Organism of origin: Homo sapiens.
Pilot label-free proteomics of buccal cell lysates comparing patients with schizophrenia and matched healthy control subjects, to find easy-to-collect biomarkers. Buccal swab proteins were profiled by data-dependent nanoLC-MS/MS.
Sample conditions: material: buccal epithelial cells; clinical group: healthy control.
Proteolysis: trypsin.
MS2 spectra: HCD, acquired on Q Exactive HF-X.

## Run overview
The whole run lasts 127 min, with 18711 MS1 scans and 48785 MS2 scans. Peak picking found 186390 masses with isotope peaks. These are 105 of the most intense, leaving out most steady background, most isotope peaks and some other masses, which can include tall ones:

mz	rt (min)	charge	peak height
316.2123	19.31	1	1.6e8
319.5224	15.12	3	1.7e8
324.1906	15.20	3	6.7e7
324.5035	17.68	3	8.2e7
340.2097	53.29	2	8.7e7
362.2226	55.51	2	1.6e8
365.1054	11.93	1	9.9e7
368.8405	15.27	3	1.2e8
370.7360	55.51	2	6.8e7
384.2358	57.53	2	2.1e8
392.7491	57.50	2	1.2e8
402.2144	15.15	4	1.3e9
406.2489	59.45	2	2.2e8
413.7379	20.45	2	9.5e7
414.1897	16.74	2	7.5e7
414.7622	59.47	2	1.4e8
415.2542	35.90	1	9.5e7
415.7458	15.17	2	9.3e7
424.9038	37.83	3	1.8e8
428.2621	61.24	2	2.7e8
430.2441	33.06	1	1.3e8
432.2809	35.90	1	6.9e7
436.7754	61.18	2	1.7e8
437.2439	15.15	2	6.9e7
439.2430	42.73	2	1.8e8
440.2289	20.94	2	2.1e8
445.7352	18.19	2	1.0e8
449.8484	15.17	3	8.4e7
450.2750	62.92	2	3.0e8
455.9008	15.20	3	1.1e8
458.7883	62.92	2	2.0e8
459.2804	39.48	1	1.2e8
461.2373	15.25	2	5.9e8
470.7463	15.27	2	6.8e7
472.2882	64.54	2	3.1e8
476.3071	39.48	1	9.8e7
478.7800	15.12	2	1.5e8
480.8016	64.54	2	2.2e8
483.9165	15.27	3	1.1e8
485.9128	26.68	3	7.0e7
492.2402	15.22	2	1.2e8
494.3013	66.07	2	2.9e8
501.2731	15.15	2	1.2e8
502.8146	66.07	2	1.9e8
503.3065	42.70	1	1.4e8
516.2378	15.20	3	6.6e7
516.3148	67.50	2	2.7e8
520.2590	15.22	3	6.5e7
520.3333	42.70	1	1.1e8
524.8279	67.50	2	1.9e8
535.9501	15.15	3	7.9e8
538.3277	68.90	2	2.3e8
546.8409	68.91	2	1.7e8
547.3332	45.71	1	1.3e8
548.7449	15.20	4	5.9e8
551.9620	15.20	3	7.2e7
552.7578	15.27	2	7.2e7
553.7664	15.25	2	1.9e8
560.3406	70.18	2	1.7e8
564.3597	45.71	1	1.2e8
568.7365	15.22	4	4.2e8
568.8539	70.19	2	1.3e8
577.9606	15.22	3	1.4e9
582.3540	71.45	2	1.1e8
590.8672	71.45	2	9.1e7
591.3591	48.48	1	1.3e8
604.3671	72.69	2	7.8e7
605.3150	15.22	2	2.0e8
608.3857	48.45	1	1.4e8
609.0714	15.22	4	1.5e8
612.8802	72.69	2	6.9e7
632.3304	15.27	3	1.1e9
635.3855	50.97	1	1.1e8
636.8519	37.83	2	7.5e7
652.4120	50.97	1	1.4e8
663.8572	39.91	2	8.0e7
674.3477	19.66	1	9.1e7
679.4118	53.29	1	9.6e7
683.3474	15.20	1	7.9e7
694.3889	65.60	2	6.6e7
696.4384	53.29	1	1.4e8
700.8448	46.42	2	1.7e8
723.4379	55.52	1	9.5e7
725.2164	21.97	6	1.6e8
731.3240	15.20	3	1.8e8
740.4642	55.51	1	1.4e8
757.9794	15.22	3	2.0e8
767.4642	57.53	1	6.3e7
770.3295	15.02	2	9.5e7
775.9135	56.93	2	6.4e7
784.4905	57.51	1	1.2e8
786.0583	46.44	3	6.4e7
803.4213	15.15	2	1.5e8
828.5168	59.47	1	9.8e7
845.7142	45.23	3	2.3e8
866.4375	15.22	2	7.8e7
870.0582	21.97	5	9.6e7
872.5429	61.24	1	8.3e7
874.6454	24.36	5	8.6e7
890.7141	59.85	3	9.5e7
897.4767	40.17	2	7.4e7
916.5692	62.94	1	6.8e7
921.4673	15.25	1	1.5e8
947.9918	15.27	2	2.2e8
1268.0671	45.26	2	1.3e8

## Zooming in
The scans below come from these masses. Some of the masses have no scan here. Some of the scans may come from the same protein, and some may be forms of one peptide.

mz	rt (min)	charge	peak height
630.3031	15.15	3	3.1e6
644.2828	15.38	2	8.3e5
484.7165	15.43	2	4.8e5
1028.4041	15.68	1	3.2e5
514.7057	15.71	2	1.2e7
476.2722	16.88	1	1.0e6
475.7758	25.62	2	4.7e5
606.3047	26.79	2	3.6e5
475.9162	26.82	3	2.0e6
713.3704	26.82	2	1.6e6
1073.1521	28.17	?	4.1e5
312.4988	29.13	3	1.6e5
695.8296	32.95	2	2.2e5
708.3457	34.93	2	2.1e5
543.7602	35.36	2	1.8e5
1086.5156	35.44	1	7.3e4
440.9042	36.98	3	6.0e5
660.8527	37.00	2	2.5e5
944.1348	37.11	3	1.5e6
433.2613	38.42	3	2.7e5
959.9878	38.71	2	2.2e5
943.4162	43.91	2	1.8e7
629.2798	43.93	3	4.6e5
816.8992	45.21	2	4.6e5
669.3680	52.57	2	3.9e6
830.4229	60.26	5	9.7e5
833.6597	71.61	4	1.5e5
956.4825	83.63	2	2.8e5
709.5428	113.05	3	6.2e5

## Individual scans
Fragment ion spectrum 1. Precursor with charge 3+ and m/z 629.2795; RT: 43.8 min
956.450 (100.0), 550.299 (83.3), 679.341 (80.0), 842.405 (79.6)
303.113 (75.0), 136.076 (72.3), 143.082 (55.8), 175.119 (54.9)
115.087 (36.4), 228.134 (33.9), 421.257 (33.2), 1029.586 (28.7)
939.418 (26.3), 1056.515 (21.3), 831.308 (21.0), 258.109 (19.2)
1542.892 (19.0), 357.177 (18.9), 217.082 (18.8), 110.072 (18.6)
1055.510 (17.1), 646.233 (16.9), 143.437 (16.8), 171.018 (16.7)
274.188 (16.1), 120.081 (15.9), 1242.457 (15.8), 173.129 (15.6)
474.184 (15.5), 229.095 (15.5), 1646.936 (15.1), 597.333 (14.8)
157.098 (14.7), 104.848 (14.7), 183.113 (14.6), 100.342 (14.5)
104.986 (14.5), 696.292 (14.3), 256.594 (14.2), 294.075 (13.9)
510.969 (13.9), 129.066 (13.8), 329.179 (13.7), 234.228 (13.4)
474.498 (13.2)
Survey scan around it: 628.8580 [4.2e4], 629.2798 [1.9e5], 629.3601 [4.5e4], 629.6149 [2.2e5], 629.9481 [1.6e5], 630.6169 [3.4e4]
Candidate: AADTDGDGQVNYEEFVR (confidence 0.99)
Source protein: Calmodulin-like protein 3 (CALML3, P27482)
Identified fragments: 115.087 [a2+], 120.081 [imm. F], 136.076 [imm. Y], 143.082 [b2+], 175.119 [y1+], 217.082 [internal-DT], 228.134 [internal-QV], 258.109 [b3+], 274.188 [y2+], 421.257 [y3+], 474.184 [b5+], 550.299 [y4+], 646.233 [b7+], 679.341 [y5+], 831.308 [b9+], 842.405 [y6+], 939.418 [y7-NH3+], 956.450 [y7+], 1055.510 [y8+], 1056.515 [y8+ isotope]

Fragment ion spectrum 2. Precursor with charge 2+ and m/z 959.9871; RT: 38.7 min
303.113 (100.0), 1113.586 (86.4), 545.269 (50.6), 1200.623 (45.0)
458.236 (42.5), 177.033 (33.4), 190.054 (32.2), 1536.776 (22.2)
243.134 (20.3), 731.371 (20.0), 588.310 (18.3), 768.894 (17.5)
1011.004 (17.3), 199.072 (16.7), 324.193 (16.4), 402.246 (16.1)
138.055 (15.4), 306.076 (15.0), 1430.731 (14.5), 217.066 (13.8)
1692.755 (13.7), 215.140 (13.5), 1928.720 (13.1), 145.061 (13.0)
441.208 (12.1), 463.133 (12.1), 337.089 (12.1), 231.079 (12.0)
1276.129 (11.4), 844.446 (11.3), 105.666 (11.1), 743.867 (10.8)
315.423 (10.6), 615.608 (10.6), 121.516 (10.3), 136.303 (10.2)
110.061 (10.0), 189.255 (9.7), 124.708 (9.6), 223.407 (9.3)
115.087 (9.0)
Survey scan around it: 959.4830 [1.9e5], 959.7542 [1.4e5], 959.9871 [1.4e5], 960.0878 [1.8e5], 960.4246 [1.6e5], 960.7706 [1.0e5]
Candidate: no peptide assigned

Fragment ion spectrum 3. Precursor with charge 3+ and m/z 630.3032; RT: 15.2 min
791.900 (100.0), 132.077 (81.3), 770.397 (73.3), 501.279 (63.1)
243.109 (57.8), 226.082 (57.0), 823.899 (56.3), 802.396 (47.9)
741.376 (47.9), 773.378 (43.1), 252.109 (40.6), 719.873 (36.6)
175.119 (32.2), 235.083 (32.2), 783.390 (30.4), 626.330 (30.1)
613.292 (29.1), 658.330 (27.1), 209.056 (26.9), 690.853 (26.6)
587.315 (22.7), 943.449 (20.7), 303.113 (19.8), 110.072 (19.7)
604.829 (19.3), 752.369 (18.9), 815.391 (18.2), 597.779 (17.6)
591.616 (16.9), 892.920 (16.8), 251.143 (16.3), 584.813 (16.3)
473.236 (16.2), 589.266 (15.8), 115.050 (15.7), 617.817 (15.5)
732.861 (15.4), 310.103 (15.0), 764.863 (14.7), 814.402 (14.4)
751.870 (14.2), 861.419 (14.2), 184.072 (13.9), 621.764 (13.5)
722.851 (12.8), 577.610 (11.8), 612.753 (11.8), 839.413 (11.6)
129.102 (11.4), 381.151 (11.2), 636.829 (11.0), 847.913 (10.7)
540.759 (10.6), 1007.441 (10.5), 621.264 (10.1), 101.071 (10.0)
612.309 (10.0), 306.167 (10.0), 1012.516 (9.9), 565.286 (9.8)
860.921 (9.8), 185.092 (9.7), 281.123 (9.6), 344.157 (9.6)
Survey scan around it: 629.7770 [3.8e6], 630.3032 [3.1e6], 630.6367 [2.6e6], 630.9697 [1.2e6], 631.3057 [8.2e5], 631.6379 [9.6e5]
Candidate: NQTTEM[+15.9949]RPERQ[+0.9840]PQTR (confidence 0.95)
Source protein: Cornulin (CRNN, Q9UBG3)
Identified fragments: 101.071 [imm. Q], 175.119 [y1+], 226.082 [b2-NH3+], 243.109 [b2+], 251.143 [y4++], 344.157 [b3+], 501.279 [y4+], 584.813 [y9++], 612.309 [y5-H2O+], 613.292 [y5-NH3+], 626.330 [y10-CH4SO++], 658.330 [y10++], 690.853 [y11-CH4SO++], 722.851 [y11++], 741.376 [y12-CH4SO++], 764.863 [y12-NH3++], 773.378 [y12++], 791.900 [y13-CH4SO++], 815.391 [y13-NH3++], 823.899 [y13++], 1012.516 [y8+]

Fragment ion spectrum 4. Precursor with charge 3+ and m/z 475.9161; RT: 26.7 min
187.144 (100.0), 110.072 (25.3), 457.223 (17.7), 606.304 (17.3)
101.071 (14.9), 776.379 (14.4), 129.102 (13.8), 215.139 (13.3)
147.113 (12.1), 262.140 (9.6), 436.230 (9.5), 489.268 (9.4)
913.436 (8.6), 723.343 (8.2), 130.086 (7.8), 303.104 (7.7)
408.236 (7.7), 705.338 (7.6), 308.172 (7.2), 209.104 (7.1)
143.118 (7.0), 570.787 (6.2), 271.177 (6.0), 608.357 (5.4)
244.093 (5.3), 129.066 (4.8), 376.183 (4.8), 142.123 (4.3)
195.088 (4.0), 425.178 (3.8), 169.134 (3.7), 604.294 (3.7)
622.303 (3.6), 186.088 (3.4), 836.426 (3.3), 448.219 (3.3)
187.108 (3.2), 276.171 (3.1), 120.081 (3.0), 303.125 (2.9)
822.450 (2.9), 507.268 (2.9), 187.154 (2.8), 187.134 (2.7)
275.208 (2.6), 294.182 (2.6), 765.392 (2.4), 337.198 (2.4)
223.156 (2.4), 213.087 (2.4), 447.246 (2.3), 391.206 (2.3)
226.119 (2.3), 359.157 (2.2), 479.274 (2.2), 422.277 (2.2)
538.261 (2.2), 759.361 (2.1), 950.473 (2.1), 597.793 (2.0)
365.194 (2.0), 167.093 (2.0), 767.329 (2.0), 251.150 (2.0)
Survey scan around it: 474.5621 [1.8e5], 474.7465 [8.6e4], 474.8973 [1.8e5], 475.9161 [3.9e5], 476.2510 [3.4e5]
Candidate: TLAGGIHATDLNDK (confidence 0.99)
Source protein: Cystatin-D (CST5, P28325)
Identified fragments: 101.071 [internal-AG-CO], 110.072 [imm. H], 129.066 [internal-AG], 129.102 [y1-H2O+], 130.086 [y1-NH3+], 147.113 [y1+], 186.088 [internal-AGG], 187.144 [a2+], 209.104 [internal-HA], 215.139 [b2+], 223.156 [internal-IH-CO], 251.150 [internal-IH], 262.140 [y2+], 308.172 [internal-GIH], 359.157 [y3-NH3+], 365.194 [internal-GGIH], 376.183 [y3+], 425.178 [internal-HATD], 448.219 [y8-H2O++], 457.223 [y8++], 489.268 [y4+], 570.787 [y11++], 597.793 [y12-NH3++], 604.294 [y5+], 606.304 [y12++], 705.338 [y6+], 776.379 [y7+], 822.450 [b9+], 913.436 [y8+]

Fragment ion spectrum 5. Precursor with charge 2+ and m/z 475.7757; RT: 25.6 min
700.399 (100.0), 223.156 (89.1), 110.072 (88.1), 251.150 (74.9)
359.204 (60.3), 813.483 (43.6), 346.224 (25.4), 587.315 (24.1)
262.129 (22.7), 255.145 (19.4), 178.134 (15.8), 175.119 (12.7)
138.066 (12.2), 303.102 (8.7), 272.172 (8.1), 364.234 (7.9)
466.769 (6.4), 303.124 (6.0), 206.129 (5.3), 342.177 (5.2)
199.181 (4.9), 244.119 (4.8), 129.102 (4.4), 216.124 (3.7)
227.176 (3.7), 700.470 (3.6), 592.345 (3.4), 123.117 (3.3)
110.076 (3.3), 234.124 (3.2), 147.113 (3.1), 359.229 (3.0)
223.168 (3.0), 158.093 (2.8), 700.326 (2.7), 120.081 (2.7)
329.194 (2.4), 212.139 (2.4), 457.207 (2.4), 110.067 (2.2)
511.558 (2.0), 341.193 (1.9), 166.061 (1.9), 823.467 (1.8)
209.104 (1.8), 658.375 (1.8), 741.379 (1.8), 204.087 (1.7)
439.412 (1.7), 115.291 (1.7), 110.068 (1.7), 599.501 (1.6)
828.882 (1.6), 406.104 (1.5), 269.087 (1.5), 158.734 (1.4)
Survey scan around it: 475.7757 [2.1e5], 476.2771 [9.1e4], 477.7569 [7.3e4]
Candidate: HLLPQQSK (confidence 0.98)
Source protein: Isoform 3 of Alpha-1-antichymotrypsin (SERPINA3, P01011-3)
Identified fragments: 110.072 [imm. H], 129.102 [y1-H2O+], 147.113 [y1+], 199.181 [internal-LL-CO], 223.156 [a2+], 227.176 [internal-LL], 251.150 [b2+], 346.224 [b3-H2O+], 359.204 [b6++], 364.234 [b3+], 466.769 [precursor-H2O++], 587.315 [y5+], 700.399 [y6+], 813.483 [y7+]

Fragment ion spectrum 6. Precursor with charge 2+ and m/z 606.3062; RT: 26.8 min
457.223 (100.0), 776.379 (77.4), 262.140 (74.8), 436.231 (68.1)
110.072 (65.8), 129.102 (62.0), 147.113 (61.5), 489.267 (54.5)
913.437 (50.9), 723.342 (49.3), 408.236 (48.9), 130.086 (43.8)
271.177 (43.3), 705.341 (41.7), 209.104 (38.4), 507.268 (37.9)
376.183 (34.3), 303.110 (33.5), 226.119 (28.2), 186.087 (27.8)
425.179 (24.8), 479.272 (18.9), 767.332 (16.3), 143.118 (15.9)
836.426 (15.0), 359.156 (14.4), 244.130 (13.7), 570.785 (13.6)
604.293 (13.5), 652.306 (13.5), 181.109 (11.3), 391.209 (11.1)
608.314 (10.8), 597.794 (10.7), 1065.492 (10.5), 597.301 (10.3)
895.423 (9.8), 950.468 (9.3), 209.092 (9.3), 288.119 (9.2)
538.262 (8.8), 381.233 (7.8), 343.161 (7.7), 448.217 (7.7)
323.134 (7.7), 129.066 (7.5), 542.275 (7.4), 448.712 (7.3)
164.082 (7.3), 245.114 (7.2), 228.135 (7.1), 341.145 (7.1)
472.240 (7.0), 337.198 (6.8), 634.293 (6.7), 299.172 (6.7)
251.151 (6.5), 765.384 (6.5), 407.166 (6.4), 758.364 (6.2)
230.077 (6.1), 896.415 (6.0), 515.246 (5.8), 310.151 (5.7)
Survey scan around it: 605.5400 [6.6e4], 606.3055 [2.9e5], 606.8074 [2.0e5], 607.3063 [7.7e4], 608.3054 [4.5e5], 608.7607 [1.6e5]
Against scan 4, this peptide measures about 214.13 Da lighter. The two peak together, so the shorter may have broken off the longer in the ion source. The peaks in common include that scan's y3+, y4+, y5+, y6+, y7+, y8+, y8++ and y11++. Moved by the same mass: that scan's b9+ to 608.314 (b7+ here).
Candidate: AGGIHATDLNDK (confidence 0.99)
Source protein: Cystatin-D (CST5, P28325)
Identified fragments: 110.072 [imm. H], 129.066 [b2+], 129.102 [y1-H2O+], 130.086 [y1-NH3+], 147.113 [y1+], 181.109 [internal-HA-CO], 186.087 [b3+], 209.104 [internal-HA], 228.135 [internal-LN], 230.077 [internal-ND], 244.130 [y2-H2O+], 245.114 [y2-NH3+], 251.151 [internal-IH], 262.140 [y2+], 271.177 [a4+], 288.119 [internal-ATD], 299.172 [b4+], 310.151 [internal-HAT], 343.161 [internal-DLN], 359.156 [y3-NH3+], 376.183 [y3+], 408.236 [a5+], 425.179 [internal-HATD], 436.231 [b5+], 448.217 [y8-H2O++], 448.712 [y8-NH3++], 457.223 [y8++], 472.240 [y4-NH3+], 479.272 [a6+], 489.267 [y4+], 507.268 [b6+], 542.275 [y10++], 570.785 [y11++], 597.301 [precursor-H2O++], 597.794 [precursor-NH3++], 604.293 [y5+], 608.314 [b7+], 705.341 [y6+], 723.342 [b8+], 758.364 [y7-H2O+], 776.379 [y7+], 836.426 [b9+], 895.423 [y8-H2O+], 896.415 [y8-NH3+], 913.437 [y8+], 950.468 [b10+], 1065.492 [b11+]

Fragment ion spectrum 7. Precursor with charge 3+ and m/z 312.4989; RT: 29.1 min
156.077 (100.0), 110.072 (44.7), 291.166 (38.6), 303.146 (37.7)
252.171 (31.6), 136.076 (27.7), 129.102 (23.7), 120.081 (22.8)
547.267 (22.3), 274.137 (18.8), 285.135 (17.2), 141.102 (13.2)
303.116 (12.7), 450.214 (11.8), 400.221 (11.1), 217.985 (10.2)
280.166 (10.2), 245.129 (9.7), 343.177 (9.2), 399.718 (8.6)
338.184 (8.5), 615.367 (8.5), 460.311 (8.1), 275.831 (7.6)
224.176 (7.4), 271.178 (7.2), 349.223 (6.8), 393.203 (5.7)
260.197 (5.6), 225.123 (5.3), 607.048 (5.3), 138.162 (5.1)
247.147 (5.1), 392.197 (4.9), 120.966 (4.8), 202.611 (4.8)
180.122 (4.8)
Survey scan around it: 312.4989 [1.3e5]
Candidate: M[+15.9949]IKPFFH (confidence 0.99)
Source protein: Thioredoxin (TXN, P10599)
Identified fragments: 110.072 [imm. H], 120.081 [imm. F], 156.077 [y1+], 245.129 [internal-PF], 274.137 [y4++], 285.135 [y2-H2O+], 291.166 [precursor-CH4SO+++], 303.146 [y2+], 338.184 [y5++], 392.197 [internal-PFF], 450.214 [y3+], 547.267 [y4+]

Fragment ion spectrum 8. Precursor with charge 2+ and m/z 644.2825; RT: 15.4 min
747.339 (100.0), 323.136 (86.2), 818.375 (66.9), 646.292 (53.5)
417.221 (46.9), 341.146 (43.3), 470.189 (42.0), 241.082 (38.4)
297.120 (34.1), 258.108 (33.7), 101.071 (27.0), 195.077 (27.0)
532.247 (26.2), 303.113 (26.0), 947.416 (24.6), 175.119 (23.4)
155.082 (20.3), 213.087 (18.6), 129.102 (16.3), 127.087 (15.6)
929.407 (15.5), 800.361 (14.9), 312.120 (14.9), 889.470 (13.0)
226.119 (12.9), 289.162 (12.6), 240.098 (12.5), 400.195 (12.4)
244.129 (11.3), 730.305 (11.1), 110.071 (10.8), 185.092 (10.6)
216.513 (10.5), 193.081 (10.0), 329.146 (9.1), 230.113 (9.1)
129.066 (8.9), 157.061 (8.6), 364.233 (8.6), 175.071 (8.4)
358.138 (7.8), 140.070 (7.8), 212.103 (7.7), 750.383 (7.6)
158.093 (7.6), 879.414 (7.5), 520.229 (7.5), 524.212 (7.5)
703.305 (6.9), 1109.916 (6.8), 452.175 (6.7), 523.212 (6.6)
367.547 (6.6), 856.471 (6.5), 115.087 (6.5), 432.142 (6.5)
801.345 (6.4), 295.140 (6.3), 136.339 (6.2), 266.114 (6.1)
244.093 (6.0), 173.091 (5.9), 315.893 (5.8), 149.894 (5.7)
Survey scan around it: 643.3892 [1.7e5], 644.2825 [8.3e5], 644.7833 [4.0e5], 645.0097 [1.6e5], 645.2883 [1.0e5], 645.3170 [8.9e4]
Candidate: [-17.0265]-QTQEATNDQNR (confidence 0.99)
Source protein: Cornulin (CRNN, Q9UBG3)
Identified fragments: 101.071 [imm. Q], 155.082 [internal-AT-H2O], 158.093 [y1-NH3+], 173.091 [internal-AT], 175.119 [y1+], 185.092 [a2+], 195.077 [b2-H2O+], 212.103 [internal-TQ-H2O], 213.087 [b2+], 230.113 [internal-TQ], 240.098 [internal-QE-H2O], 244.093 [internal-DQ], 258.108 [internal-QE], 289.162 [y2+], 323.136 [b3-H2O+], 329.146 [internal-QEA], 341.146 [b3+], 358.138 [internal-NDQ], 400.195 [y3-NH3+], 417.221 [y3+], 452.175 [b4-H2O+], 470.189 [b4+], 523.212 [b5-H2O+], 532.247 [y4+], 646.292 [y5+], 730.305 [y6-NH3+], 747.339 [y6+], 800.361 [y7-H2O+], 801.345 [y7-NH3+], 818.375 [y7+], 929.407 [y8-H2O+], 947.416 [y8+]

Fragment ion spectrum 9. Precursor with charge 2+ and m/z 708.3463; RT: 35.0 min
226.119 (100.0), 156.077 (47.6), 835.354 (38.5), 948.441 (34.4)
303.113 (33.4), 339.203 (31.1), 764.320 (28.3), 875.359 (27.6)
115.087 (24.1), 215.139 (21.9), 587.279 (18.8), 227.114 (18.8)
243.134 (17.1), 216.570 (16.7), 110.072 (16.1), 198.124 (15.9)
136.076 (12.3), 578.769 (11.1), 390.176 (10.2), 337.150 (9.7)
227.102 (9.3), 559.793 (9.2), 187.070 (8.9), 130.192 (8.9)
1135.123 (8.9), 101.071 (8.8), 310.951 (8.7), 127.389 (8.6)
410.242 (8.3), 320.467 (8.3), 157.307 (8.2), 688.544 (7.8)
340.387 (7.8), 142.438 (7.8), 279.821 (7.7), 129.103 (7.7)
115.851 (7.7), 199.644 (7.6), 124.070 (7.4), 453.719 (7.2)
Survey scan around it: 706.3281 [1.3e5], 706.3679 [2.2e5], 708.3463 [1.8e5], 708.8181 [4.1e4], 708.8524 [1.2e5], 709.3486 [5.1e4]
Candidate: LEPQIASASEYAH (confidence 0.99)
Source protein: Perilipin-3 (PLIN3, O60664)
Identified fragments: 101.071 [imm. Q], 110.072 [imm. H], 136.076 [imm. Y], 156.077 [y1+], 215.139 [a2+], 227.114 [y2+], 243.134 [b2+], 339.203 [internal-PQI], 390.176 [y3+], 410.242 [internal-PQIA], 578.769 [y11-NH3++], 587.279 [y11++], 764.320 [y7+], 835.354 [y8+], 948.441 [y9+]

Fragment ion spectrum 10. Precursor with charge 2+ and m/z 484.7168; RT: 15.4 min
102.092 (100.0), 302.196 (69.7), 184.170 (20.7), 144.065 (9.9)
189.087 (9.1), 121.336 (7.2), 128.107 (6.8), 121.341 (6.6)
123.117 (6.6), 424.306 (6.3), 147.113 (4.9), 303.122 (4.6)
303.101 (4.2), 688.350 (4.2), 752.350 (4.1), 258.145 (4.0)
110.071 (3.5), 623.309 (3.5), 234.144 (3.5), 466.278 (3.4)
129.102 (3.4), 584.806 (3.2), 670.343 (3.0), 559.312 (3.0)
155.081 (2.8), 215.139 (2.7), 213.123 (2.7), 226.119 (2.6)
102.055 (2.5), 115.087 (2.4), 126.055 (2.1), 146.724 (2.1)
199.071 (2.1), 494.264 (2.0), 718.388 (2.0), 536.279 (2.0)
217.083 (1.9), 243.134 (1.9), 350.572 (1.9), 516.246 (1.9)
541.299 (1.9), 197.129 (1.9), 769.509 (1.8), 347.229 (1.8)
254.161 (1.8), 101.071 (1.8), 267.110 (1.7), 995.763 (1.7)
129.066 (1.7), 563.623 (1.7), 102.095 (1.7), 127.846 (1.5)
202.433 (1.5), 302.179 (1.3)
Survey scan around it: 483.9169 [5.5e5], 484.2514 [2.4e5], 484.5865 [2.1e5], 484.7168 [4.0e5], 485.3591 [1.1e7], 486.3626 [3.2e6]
Candidate: DTEEM[+15.9949]LSK (confidence 0.90)
Source protein: Charged multivesicular body protein 4b (CHMP4B, Q9H444)
Identified fragments: 102.055 [imm. E], 129.102 [y1-H2O+], 147.113 [y1+], 189.087 [a2+], 199.071 [b2-H2O+], 217.083 [b2+], 234.144 [y2+], 347.229 [y3+], 494.264 [y4+], 559.312 [y5-CH4SO+], 623.309 [y5+], 688.350 [y6-CH4SO+], 752.350 [y6+]

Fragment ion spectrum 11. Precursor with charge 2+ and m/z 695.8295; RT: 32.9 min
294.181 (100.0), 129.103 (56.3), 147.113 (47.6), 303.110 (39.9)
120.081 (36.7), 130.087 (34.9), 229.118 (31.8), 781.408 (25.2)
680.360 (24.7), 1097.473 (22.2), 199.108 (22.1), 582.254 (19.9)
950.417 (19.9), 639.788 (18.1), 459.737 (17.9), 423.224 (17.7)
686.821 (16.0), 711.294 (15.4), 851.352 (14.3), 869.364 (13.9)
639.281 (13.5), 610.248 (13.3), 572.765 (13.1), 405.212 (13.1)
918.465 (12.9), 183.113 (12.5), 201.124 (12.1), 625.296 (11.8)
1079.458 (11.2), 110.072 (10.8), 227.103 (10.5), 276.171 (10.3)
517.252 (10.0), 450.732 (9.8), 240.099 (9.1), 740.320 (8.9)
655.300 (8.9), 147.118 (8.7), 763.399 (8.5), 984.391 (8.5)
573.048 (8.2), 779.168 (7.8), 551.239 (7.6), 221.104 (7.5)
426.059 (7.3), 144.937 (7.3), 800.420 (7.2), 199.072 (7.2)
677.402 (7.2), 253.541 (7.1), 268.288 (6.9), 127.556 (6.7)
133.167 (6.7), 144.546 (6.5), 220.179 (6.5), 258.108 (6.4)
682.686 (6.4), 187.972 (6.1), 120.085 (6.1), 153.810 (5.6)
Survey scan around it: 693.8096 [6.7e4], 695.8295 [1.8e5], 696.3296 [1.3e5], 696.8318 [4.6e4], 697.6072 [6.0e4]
Candidate: LDEDHTGTVEFK (confidence 0.99)
Source protein: Cornulin (CRNN, Q9UBG3)
Identified fragments: 110.072 [imm. H], 120.081 [imm. F], 129.103 [y1-H2O+], 130.087 [y1-NH3+], 147.113 [y1+], 201.124 [a2+], 229.118 [b2+], 276.171 [y2-H2O+], 294.181 [y2+], 405.212 [y3-H2O+], 423.224 [y3+], 450.732 [y8-H2O++], 459.737 [y8++], 517.252 [y9++], 572.765 [y10-H2O++], 582.254 [a5+], 610.248 [b5+], 639.281 [y11++], 639.788 [y11++ isotope], 680.360 [y6+], 686.821 [precursor-H2O++], 711.294 [b6+], 763.399 [y7-H2O+], 781.408 [y7+], 851.352 [b8-H2O+], 869.364 [b8+], 918.465 [y8+], 950.417 [b9-H2O+], 1079.458 [b10-H2O+], 1097.473 [b10+]

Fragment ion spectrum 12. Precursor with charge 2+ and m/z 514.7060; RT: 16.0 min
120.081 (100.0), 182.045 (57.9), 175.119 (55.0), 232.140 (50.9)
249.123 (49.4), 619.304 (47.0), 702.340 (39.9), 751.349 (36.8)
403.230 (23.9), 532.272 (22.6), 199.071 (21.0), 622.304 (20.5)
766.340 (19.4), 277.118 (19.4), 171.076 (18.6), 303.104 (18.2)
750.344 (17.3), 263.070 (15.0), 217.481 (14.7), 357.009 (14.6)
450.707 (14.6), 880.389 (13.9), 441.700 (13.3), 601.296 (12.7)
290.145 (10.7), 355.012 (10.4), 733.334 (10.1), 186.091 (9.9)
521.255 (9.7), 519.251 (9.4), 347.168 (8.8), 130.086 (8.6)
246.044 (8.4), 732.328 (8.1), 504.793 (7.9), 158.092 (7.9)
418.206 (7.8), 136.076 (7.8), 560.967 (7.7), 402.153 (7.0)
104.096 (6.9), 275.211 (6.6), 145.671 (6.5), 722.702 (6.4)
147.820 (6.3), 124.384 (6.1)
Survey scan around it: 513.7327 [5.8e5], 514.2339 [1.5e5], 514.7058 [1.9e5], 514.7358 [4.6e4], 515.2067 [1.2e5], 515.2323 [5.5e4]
Candidate: DM[+15.9949]M[+15.9949]SEIDR (confidence 0.99)
Source protein: Calmodulin-like protein 3 (CALML3, P27482)
Identified fragments: 158.092 [y1-NH3+], 175.119 [y1+], 199.071 [b2-CH4SO+], 263.070 [b2+], 290.145 [y2+], 403.230 [y3+], 532.272 [y4+], 601.296 [y5-H2O+], 619.304 [y5+], 702.340 [y6-CH4SO+], 766.340 [y6+]

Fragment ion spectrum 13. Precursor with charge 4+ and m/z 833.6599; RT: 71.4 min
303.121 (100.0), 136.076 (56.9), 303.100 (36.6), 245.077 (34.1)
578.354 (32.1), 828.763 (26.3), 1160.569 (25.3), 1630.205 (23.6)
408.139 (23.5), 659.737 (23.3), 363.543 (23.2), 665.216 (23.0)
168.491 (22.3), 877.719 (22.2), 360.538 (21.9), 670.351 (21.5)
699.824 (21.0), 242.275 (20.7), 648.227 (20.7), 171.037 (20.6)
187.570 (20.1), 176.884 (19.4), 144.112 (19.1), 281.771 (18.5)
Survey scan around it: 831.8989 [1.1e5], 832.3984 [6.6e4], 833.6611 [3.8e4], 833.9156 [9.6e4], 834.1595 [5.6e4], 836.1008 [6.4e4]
Candidate: DEYYSRPLQVM[+15.9949]AAYQQIVGGVNYYFNVK (confidence 0.60)
Source protein: Cystatin-D (CST5, P28325), if the peptide is right
Identified fragments: 136.076 [imm. Y], 245.077 [b2+], 408.139 [b3+], 670.351 [y5+], 699.824 [b11++], 1160.569 [y10+]

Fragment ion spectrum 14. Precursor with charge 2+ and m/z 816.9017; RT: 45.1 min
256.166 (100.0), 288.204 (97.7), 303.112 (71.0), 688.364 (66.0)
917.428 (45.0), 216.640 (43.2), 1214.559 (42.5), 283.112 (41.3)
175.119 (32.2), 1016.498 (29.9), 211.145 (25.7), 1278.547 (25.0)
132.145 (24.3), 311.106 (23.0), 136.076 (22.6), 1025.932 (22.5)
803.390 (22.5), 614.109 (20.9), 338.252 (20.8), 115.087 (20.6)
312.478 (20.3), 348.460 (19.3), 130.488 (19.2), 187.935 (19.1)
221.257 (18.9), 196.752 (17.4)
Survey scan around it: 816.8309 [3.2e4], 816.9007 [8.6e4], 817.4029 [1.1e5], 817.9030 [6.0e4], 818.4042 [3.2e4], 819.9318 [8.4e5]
Candidate: AALVDM[+15.9949]VNDGVEDLR (confidence 0.99)
Source protein: Glutathione S-transferase P (GSTP1, P09211)
Identified fragments: 115.087 [a2+], 175.119 [y1+], 256.166 [b3+], 288.204 [y2+], 688.364 [y6+], 803.390 [y7+], 917.428 [y8+], 1016.498 [y9+], 1214.559 [y11-CH4SO+], 1278.547 [y11+]

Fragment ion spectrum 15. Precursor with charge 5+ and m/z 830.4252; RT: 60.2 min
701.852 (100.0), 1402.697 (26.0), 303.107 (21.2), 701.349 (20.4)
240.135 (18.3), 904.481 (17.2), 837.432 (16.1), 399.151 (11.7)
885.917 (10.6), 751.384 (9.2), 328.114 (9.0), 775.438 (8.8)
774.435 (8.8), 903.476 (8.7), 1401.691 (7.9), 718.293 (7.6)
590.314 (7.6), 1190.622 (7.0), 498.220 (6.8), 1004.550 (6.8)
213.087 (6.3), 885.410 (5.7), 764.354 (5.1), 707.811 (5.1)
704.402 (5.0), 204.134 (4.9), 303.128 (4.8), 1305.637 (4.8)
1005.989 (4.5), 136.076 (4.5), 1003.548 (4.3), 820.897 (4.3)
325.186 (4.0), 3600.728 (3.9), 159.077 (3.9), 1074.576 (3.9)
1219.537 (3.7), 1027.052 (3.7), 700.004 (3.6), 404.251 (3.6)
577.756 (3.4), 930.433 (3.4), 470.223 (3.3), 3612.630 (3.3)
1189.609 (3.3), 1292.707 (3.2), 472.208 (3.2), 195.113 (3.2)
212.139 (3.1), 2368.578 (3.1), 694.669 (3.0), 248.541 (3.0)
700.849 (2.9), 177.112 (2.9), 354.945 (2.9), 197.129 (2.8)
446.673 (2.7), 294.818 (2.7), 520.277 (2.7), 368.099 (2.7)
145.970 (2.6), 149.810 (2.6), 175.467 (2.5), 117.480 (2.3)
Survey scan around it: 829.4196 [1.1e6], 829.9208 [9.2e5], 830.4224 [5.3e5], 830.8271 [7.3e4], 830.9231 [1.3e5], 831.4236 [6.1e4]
Candidate: SPTHLNHDHDIM[+15.9949]LLELQSPVQLTGYIQTLPLSHNNR (confidence 0.90)
Source protein: Kallikrein-13 (KLK13, Q9UKR3)
Identified fragments: 136.076 [imm. Y], 472.208 [b12+++], 577.756 [b10++], 590.314 [y10++], 700.004 [b18+++], 707.811 [b12++], 764.354 [b13++], 820.897 [b14++], 837.432 [y7+], 885.410 [b15++], 885.917 [b15++ isotope], 1005.989 [b17++], 1292.707 [y11+]
Another precursor seems to contribute: GTVPDDAVEALADSLGK, 2+, precursor 829.42. Ions: 159.077 [b2+], 204.134 [y2+], 404.251 [y4+], 470.223 [b5+], 774.435 [y8+], 903.476 [y9+]

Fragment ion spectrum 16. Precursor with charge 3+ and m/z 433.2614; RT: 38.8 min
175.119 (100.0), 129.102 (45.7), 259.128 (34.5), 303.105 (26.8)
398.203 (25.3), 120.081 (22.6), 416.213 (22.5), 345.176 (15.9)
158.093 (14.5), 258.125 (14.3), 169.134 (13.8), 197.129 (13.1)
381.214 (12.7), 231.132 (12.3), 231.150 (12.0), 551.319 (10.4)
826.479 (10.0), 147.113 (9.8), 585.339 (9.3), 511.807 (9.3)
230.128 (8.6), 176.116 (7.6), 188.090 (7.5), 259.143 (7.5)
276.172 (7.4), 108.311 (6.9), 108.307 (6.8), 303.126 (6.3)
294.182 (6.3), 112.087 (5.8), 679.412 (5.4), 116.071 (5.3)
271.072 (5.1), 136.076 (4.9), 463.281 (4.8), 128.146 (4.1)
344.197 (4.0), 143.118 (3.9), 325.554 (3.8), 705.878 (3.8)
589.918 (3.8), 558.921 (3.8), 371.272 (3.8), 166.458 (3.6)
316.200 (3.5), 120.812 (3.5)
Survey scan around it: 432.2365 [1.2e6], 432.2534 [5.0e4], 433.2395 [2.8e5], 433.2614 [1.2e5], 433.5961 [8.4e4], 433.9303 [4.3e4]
Candidate: KFPVFKAVSFK (confidence 0.99)
Source protein: Cystatin-B (CSTB, P04080)
Identified fragments: 120.081 [imm. F], 129.102 [y1-H2O+], 147.113 [y1+], 259.143 [b2-NH3+], 276.172 [b2+], 294.182 [y2+], 344.197 [internal-FPV], 381.214 [y3+], 463.281 [y8++], 511.807 [y9++], 551.319 [y5+], 585.339 [y10++], 679.412 [y6+], 826.479 [y7+]

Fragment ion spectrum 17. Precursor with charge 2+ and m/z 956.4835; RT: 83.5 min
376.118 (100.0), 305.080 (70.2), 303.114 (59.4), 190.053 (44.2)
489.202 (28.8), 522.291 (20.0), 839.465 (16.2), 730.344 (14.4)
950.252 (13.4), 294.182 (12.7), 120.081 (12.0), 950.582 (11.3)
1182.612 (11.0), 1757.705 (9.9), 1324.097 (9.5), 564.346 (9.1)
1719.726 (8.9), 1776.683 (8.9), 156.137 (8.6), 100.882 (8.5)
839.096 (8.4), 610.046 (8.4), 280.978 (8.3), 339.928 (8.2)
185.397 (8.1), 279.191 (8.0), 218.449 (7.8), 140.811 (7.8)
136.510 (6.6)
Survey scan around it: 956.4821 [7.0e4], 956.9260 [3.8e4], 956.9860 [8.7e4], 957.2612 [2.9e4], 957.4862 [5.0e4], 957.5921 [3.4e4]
Candidate: [+42.0106]-M[+15.9949]DALQLANSAFAVDLFK (confidence 0.99)
Source protein: Serpin B5 (SERPINB5, P36952)
Identified fragments: 120.081 [imm. F], 190.053 [b1+], 294.182 [y2+], 305.080 [b2+], 376.118 [b3+], 489.202 [b4+], 522.291 [y4+], 730.344 [b6+], 839.465 [y7+], 1182.612 [y11+]

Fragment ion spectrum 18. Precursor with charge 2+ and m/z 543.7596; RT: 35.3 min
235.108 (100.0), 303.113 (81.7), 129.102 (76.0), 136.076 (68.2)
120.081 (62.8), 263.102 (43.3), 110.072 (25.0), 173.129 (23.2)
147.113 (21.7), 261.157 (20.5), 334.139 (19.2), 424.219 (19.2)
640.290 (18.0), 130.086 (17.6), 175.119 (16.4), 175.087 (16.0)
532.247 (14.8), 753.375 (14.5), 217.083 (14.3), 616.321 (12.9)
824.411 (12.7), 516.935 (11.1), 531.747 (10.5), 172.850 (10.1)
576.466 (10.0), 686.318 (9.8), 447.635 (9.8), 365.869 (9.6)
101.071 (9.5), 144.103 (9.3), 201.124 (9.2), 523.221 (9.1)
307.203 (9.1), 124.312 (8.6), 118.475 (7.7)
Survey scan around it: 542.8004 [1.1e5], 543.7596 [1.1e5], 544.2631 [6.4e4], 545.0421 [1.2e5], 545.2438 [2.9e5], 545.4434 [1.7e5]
Candidate: DFAISEYNK (confidence 0.99)
Source protein: Cystatin-D (CST5, P28325)
Identified fragments: 120.081 [imm. F], 129.102 [y1-H2O+], 130.086 [y1-NH3+], 136.076 [imm. Y], 147.113 [y1+], 173.129 [internal-IS-CO], 201.124 [internal-IS], 217.083 [internal-SE], 235.108 [a2+], 261.157 [y2+], 263.102 [b2+], 334.139 [b3+], 424.219 [y3+], 640.290 [y5+], 753.375 [y6+], 824.411 [y7+]

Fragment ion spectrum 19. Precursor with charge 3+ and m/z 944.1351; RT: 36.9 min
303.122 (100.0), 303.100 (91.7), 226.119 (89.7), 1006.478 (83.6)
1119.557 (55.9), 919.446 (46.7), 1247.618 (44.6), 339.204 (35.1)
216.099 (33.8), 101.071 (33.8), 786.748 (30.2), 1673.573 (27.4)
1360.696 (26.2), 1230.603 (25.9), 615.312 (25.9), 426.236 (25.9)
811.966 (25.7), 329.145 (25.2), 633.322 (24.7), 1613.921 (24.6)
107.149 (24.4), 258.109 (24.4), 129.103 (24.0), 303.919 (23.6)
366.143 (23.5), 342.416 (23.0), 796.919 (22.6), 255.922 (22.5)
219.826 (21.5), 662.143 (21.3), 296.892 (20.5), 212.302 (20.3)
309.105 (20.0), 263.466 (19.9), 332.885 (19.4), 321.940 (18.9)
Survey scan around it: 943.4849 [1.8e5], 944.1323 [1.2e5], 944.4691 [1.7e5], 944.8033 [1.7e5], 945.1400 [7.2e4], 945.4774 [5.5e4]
Candidate: QAESQ[+0.9840]SQERISPQIQLSGQTEQTQK (confidence 0.30) or QAESQSQ[+0.9840]ERISPQIQLSGQTEQTQK (confidence 0.25) or QAESQSQERISPQIQLSGQTEQTQK via the M+1 peak (confidence 0.15) or QAESQSQERISPQ[+0.9840]IQLSGQTEQTQK (confidence 0.15)
The 1 Da shift has two readings: isotope or deamidation.
Source protein: Cornulin (CRNN, Q9UBG3)
Identified fragments (top candidate): 101.071 [a1+], 129.103 [y1-H2O+], 329.145 [b3+], 339.204 [internal-PQI], 426.236 [internal-ISPQ], 615.312 [y5-H2O+], 633.322 [y5+], 919.446 [y8+], 1006.478 [y9+], 1119.557 [y10+], 1230.603 [y11-NH3+], 1247.618 [y11+], 1360.696 [y12+]

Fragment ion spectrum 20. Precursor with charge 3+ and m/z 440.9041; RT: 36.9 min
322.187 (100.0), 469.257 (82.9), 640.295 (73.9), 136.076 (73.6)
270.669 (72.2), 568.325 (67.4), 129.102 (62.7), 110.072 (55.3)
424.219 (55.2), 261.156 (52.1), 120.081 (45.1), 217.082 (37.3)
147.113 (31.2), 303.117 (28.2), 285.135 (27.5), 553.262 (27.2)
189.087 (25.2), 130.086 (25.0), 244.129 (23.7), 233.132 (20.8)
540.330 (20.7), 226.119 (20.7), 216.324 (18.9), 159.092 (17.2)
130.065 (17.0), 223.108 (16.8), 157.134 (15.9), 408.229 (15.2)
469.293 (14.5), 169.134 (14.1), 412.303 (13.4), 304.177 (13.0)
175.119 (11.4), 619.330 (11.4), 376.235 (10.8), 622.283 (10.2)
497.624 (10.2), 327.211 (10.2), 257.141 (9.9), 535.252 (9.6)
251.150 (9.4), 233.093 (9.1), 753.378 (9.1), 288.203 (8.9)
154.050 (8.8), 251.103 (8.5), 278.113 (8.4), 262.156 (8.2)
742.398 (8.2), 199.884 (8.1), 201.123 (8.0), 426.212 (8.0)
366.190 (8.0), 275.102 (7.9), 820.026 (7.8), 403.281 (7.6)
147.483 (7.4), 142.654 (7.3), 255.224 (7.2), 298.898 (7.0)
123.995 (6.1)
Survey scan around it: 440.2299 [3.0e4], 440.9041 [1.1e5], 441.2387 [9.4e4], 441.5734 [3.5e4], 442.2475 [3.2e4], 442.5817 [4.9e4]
Candidate: ALHFVISEYNK (confidence 0.99)
Source protein: Cystatin-SA (CST2, P09228)
Identified fragments: 110.072 [imm. H], 120.081 [imm. F], 129.102 [y1-H2O+], 130.086 [y1-NH3+], 136.076 [imm. Y], 147.113 [y1+], 157.134 [a2+], 189.087 [internal-SE-CO], 201.123 [internal-IS], 217.082 [internal-SE], 244.129 [y2-NH3+], 251.150 [internal-LH], 257.141 [internal-HF-CO], 261.156 [y2+], 278.113 [internal-YN], 285.135 [internal-HF], 304.177 [b3-H2O+], 322.187 [b3+], 424.219 [y3+], 469.257 [b4+], 535.252 [y4-H2O+], 540.330 [a5+], 553.262 [y4+], 568.325 [b5+], 622.283 [y5-H2O+], 640.295 [y5+], 753.378 [y6+]

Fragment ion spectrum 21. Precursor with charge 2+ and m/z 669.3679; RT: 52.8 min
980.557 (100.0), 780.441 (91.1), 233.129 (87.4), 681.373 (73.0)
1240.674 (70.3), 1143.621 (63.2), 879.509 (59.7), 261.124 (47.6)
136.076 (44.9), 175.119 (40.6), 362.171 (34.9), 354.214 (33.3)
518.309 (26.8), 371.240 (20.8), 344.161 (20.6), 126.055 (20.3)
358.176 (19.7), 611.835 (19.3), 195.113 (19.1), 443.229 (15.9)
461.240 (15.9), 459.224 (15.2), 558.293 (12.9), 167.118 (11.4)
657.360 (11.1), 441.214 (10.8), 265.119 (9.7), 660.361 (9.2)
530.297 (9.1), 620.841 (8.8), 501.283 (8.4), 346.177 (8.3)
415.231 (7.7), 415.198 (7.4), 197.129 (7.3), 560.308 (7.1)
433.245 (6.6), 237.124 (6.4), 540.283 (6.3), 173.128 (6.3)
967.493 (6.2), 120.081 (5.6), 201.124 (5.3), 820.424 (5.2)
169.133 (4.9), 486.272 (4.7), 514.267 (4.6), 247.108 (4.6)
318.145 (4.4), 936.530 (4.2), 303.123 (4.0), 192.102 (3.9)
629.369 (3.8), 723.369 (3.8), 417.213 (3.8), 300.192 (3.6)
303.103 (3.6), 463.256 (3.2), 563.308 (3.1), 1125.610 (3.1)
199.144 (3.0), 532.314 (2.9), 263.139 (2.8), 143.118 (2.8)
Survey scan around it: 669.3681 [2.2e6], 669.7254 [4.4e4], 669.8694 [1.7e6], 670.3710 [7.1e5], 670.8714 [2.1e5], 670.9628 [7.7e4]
Candidate: PPYTVVYFPVR (confidence 0.99)
Source protein: Glutathione S-transferase P (GSTP1, P09211)
Identified fragments: 120.081 [imm. F], 136.076 [imm. Y], 167.118 [a2+], 169.133 [internal-PV-CO], 173.128 [internal-TV-CO], 175.119 [y1+], 195.113 [b2+], 197.129 [internal-PV], 199.144 [internal-VV], 201.124 [internal-TV], 233.129 [internal-PY-CO], 237.124 [internal-YT-CO], 247.108 [internal-YT-H2O], 261.124 [internal-PY], 263.139 [internal-VY], 265.119 [internal-YT], 300.192 [internal-TVV], 344.161 [internal-PYT-H2O], 354.214 [y3-NH3+], 358.176 [b3+], 362.171 [internal-PYT], 371.240 [y3+], 441.214 [b4-H2O+], 459.224 [b4+], 461.240 [internal-PYTV], 463.256 [internal-YTVV], 501.283 [y4-NH3+], 518.309 [y4+], 530.297 [a5+], 540.283 [b5-H2O+], 558.293 [b5+], 560.308 [internal-PYTVV], 563.308 [y9-H2O++], 611.835 [y10-H2O++], 620.841 [y10++], 629.369 [a6+], 657.360 [b6+], 660.361 [precursor-H2O++], 681.373 [y5+], 723.369 [internal-PYTVVY], 780.441 [y6+], 820.424 [b7+], 879.509 [y7+], 967.493 [b8+], 980.557 [y8+], 1125.610 [y9-H2O+], 1143.621 [y9+], 1240.674 [y10+]

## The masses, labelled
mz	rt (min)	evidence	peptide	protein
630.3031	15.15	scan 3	NQTTEM[+15.9949]RPERQ[+0.9840]PQTR	CRNN
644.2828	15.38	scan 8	[-17.0265]-QTQEATNDQNR	CRNN
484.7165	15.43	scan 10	DTEEM[+15.9949]LSK	CHMP4B
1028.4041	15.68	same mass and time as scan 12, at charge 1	DM[+15.9949]M[+15.9949]SEIDR	CALML3
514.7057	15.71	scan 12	DM[+15.9949]M[+15.9949]SEIDR	CALML3
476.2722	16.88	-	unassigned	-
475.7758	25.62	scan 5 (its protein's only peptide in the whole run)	HLLPQQSK	SERPINA3 (rests on one peptide)
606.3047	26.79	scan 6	AGGIHATDLNDK	CST5
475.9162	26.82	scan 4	TLAGGIHATDLNDK	CST5
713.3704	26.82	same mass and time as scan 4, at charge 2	TLAGGIHATDLNDK	CST5
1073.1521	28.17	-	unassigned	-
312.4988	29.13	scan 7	M[+15.9949]IKPFFH	TXN
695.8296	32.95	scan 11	LDEDHTGTVEFK	CRNN
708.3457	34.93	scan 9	LEPQIASASEYAH	PLIN3
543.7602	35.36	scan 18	DFAISEYNK	CST5
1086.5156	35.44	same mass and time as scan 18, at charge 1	DFAISEYNK	CST5
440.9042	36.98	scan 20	ALHFVISEYNK	CST2
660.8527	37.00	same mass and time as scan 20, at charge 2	ALHFVISEYNK	CST2
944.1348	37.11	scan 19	QAESQ[+0.9840]SQERISPQIQLSGQTEQTQK (uncertain)	CRNN
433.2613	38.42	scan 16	KFPVFKAVSFK	CSTB
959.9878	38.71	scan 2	unassigned	-
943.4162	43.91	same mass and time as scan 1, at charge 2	AADTDGDGQVNYEEFVR	CALML3
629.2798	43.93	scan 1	AADTDGDGQVNYEEFVR	CALML3
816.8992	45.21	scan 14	AALVDM[+15.9949]VNDGVEDLR	GSTP1
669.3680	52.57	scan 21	PPYTVVYFPVR	GSTP1
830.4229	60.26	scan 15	SPTHLNHDHDIM[+15.9949]LLELQSPVQLTGYIQTLPLSHNNR	KLK13
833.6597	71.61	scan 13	DEYYSRPLQVM[+15.9949]AAYQQIVGGVNYYFNVK (uncertain)	CST5, if the peptide is right
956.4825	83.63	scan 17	[+42.0106]-M[+15.9949]DALQLANSAFAVDLFK	SERPINB5
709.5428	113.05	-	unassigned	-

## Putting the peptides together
- Scans 1 and 12: 2 peptides of Calmodulin-like protein 3 (CALML3, P27482). These scans cover residues 51-58 and 128-144 of its 149 residues.
- Scans 3, 8, 11 and 19: 4 peptides of Cornulin (CRNN, Q9UBG3). These scans cover residues 61-72, 170-194, 201-215 and 256-266 of its 495 residues.
- Scans 4, 6 and 18: 3 peptides of Cystatin-D (CST5, P28325). These scans cover residues 29-42 and 49-57 of its 142 residues. Scan 13 may belong here too.
- Scans 14 and 21: 2 peptides of Glutathione S-transferase P (GSTP1, P09211). These scans cover residues 2-12 and 87-101 of its 210 residues.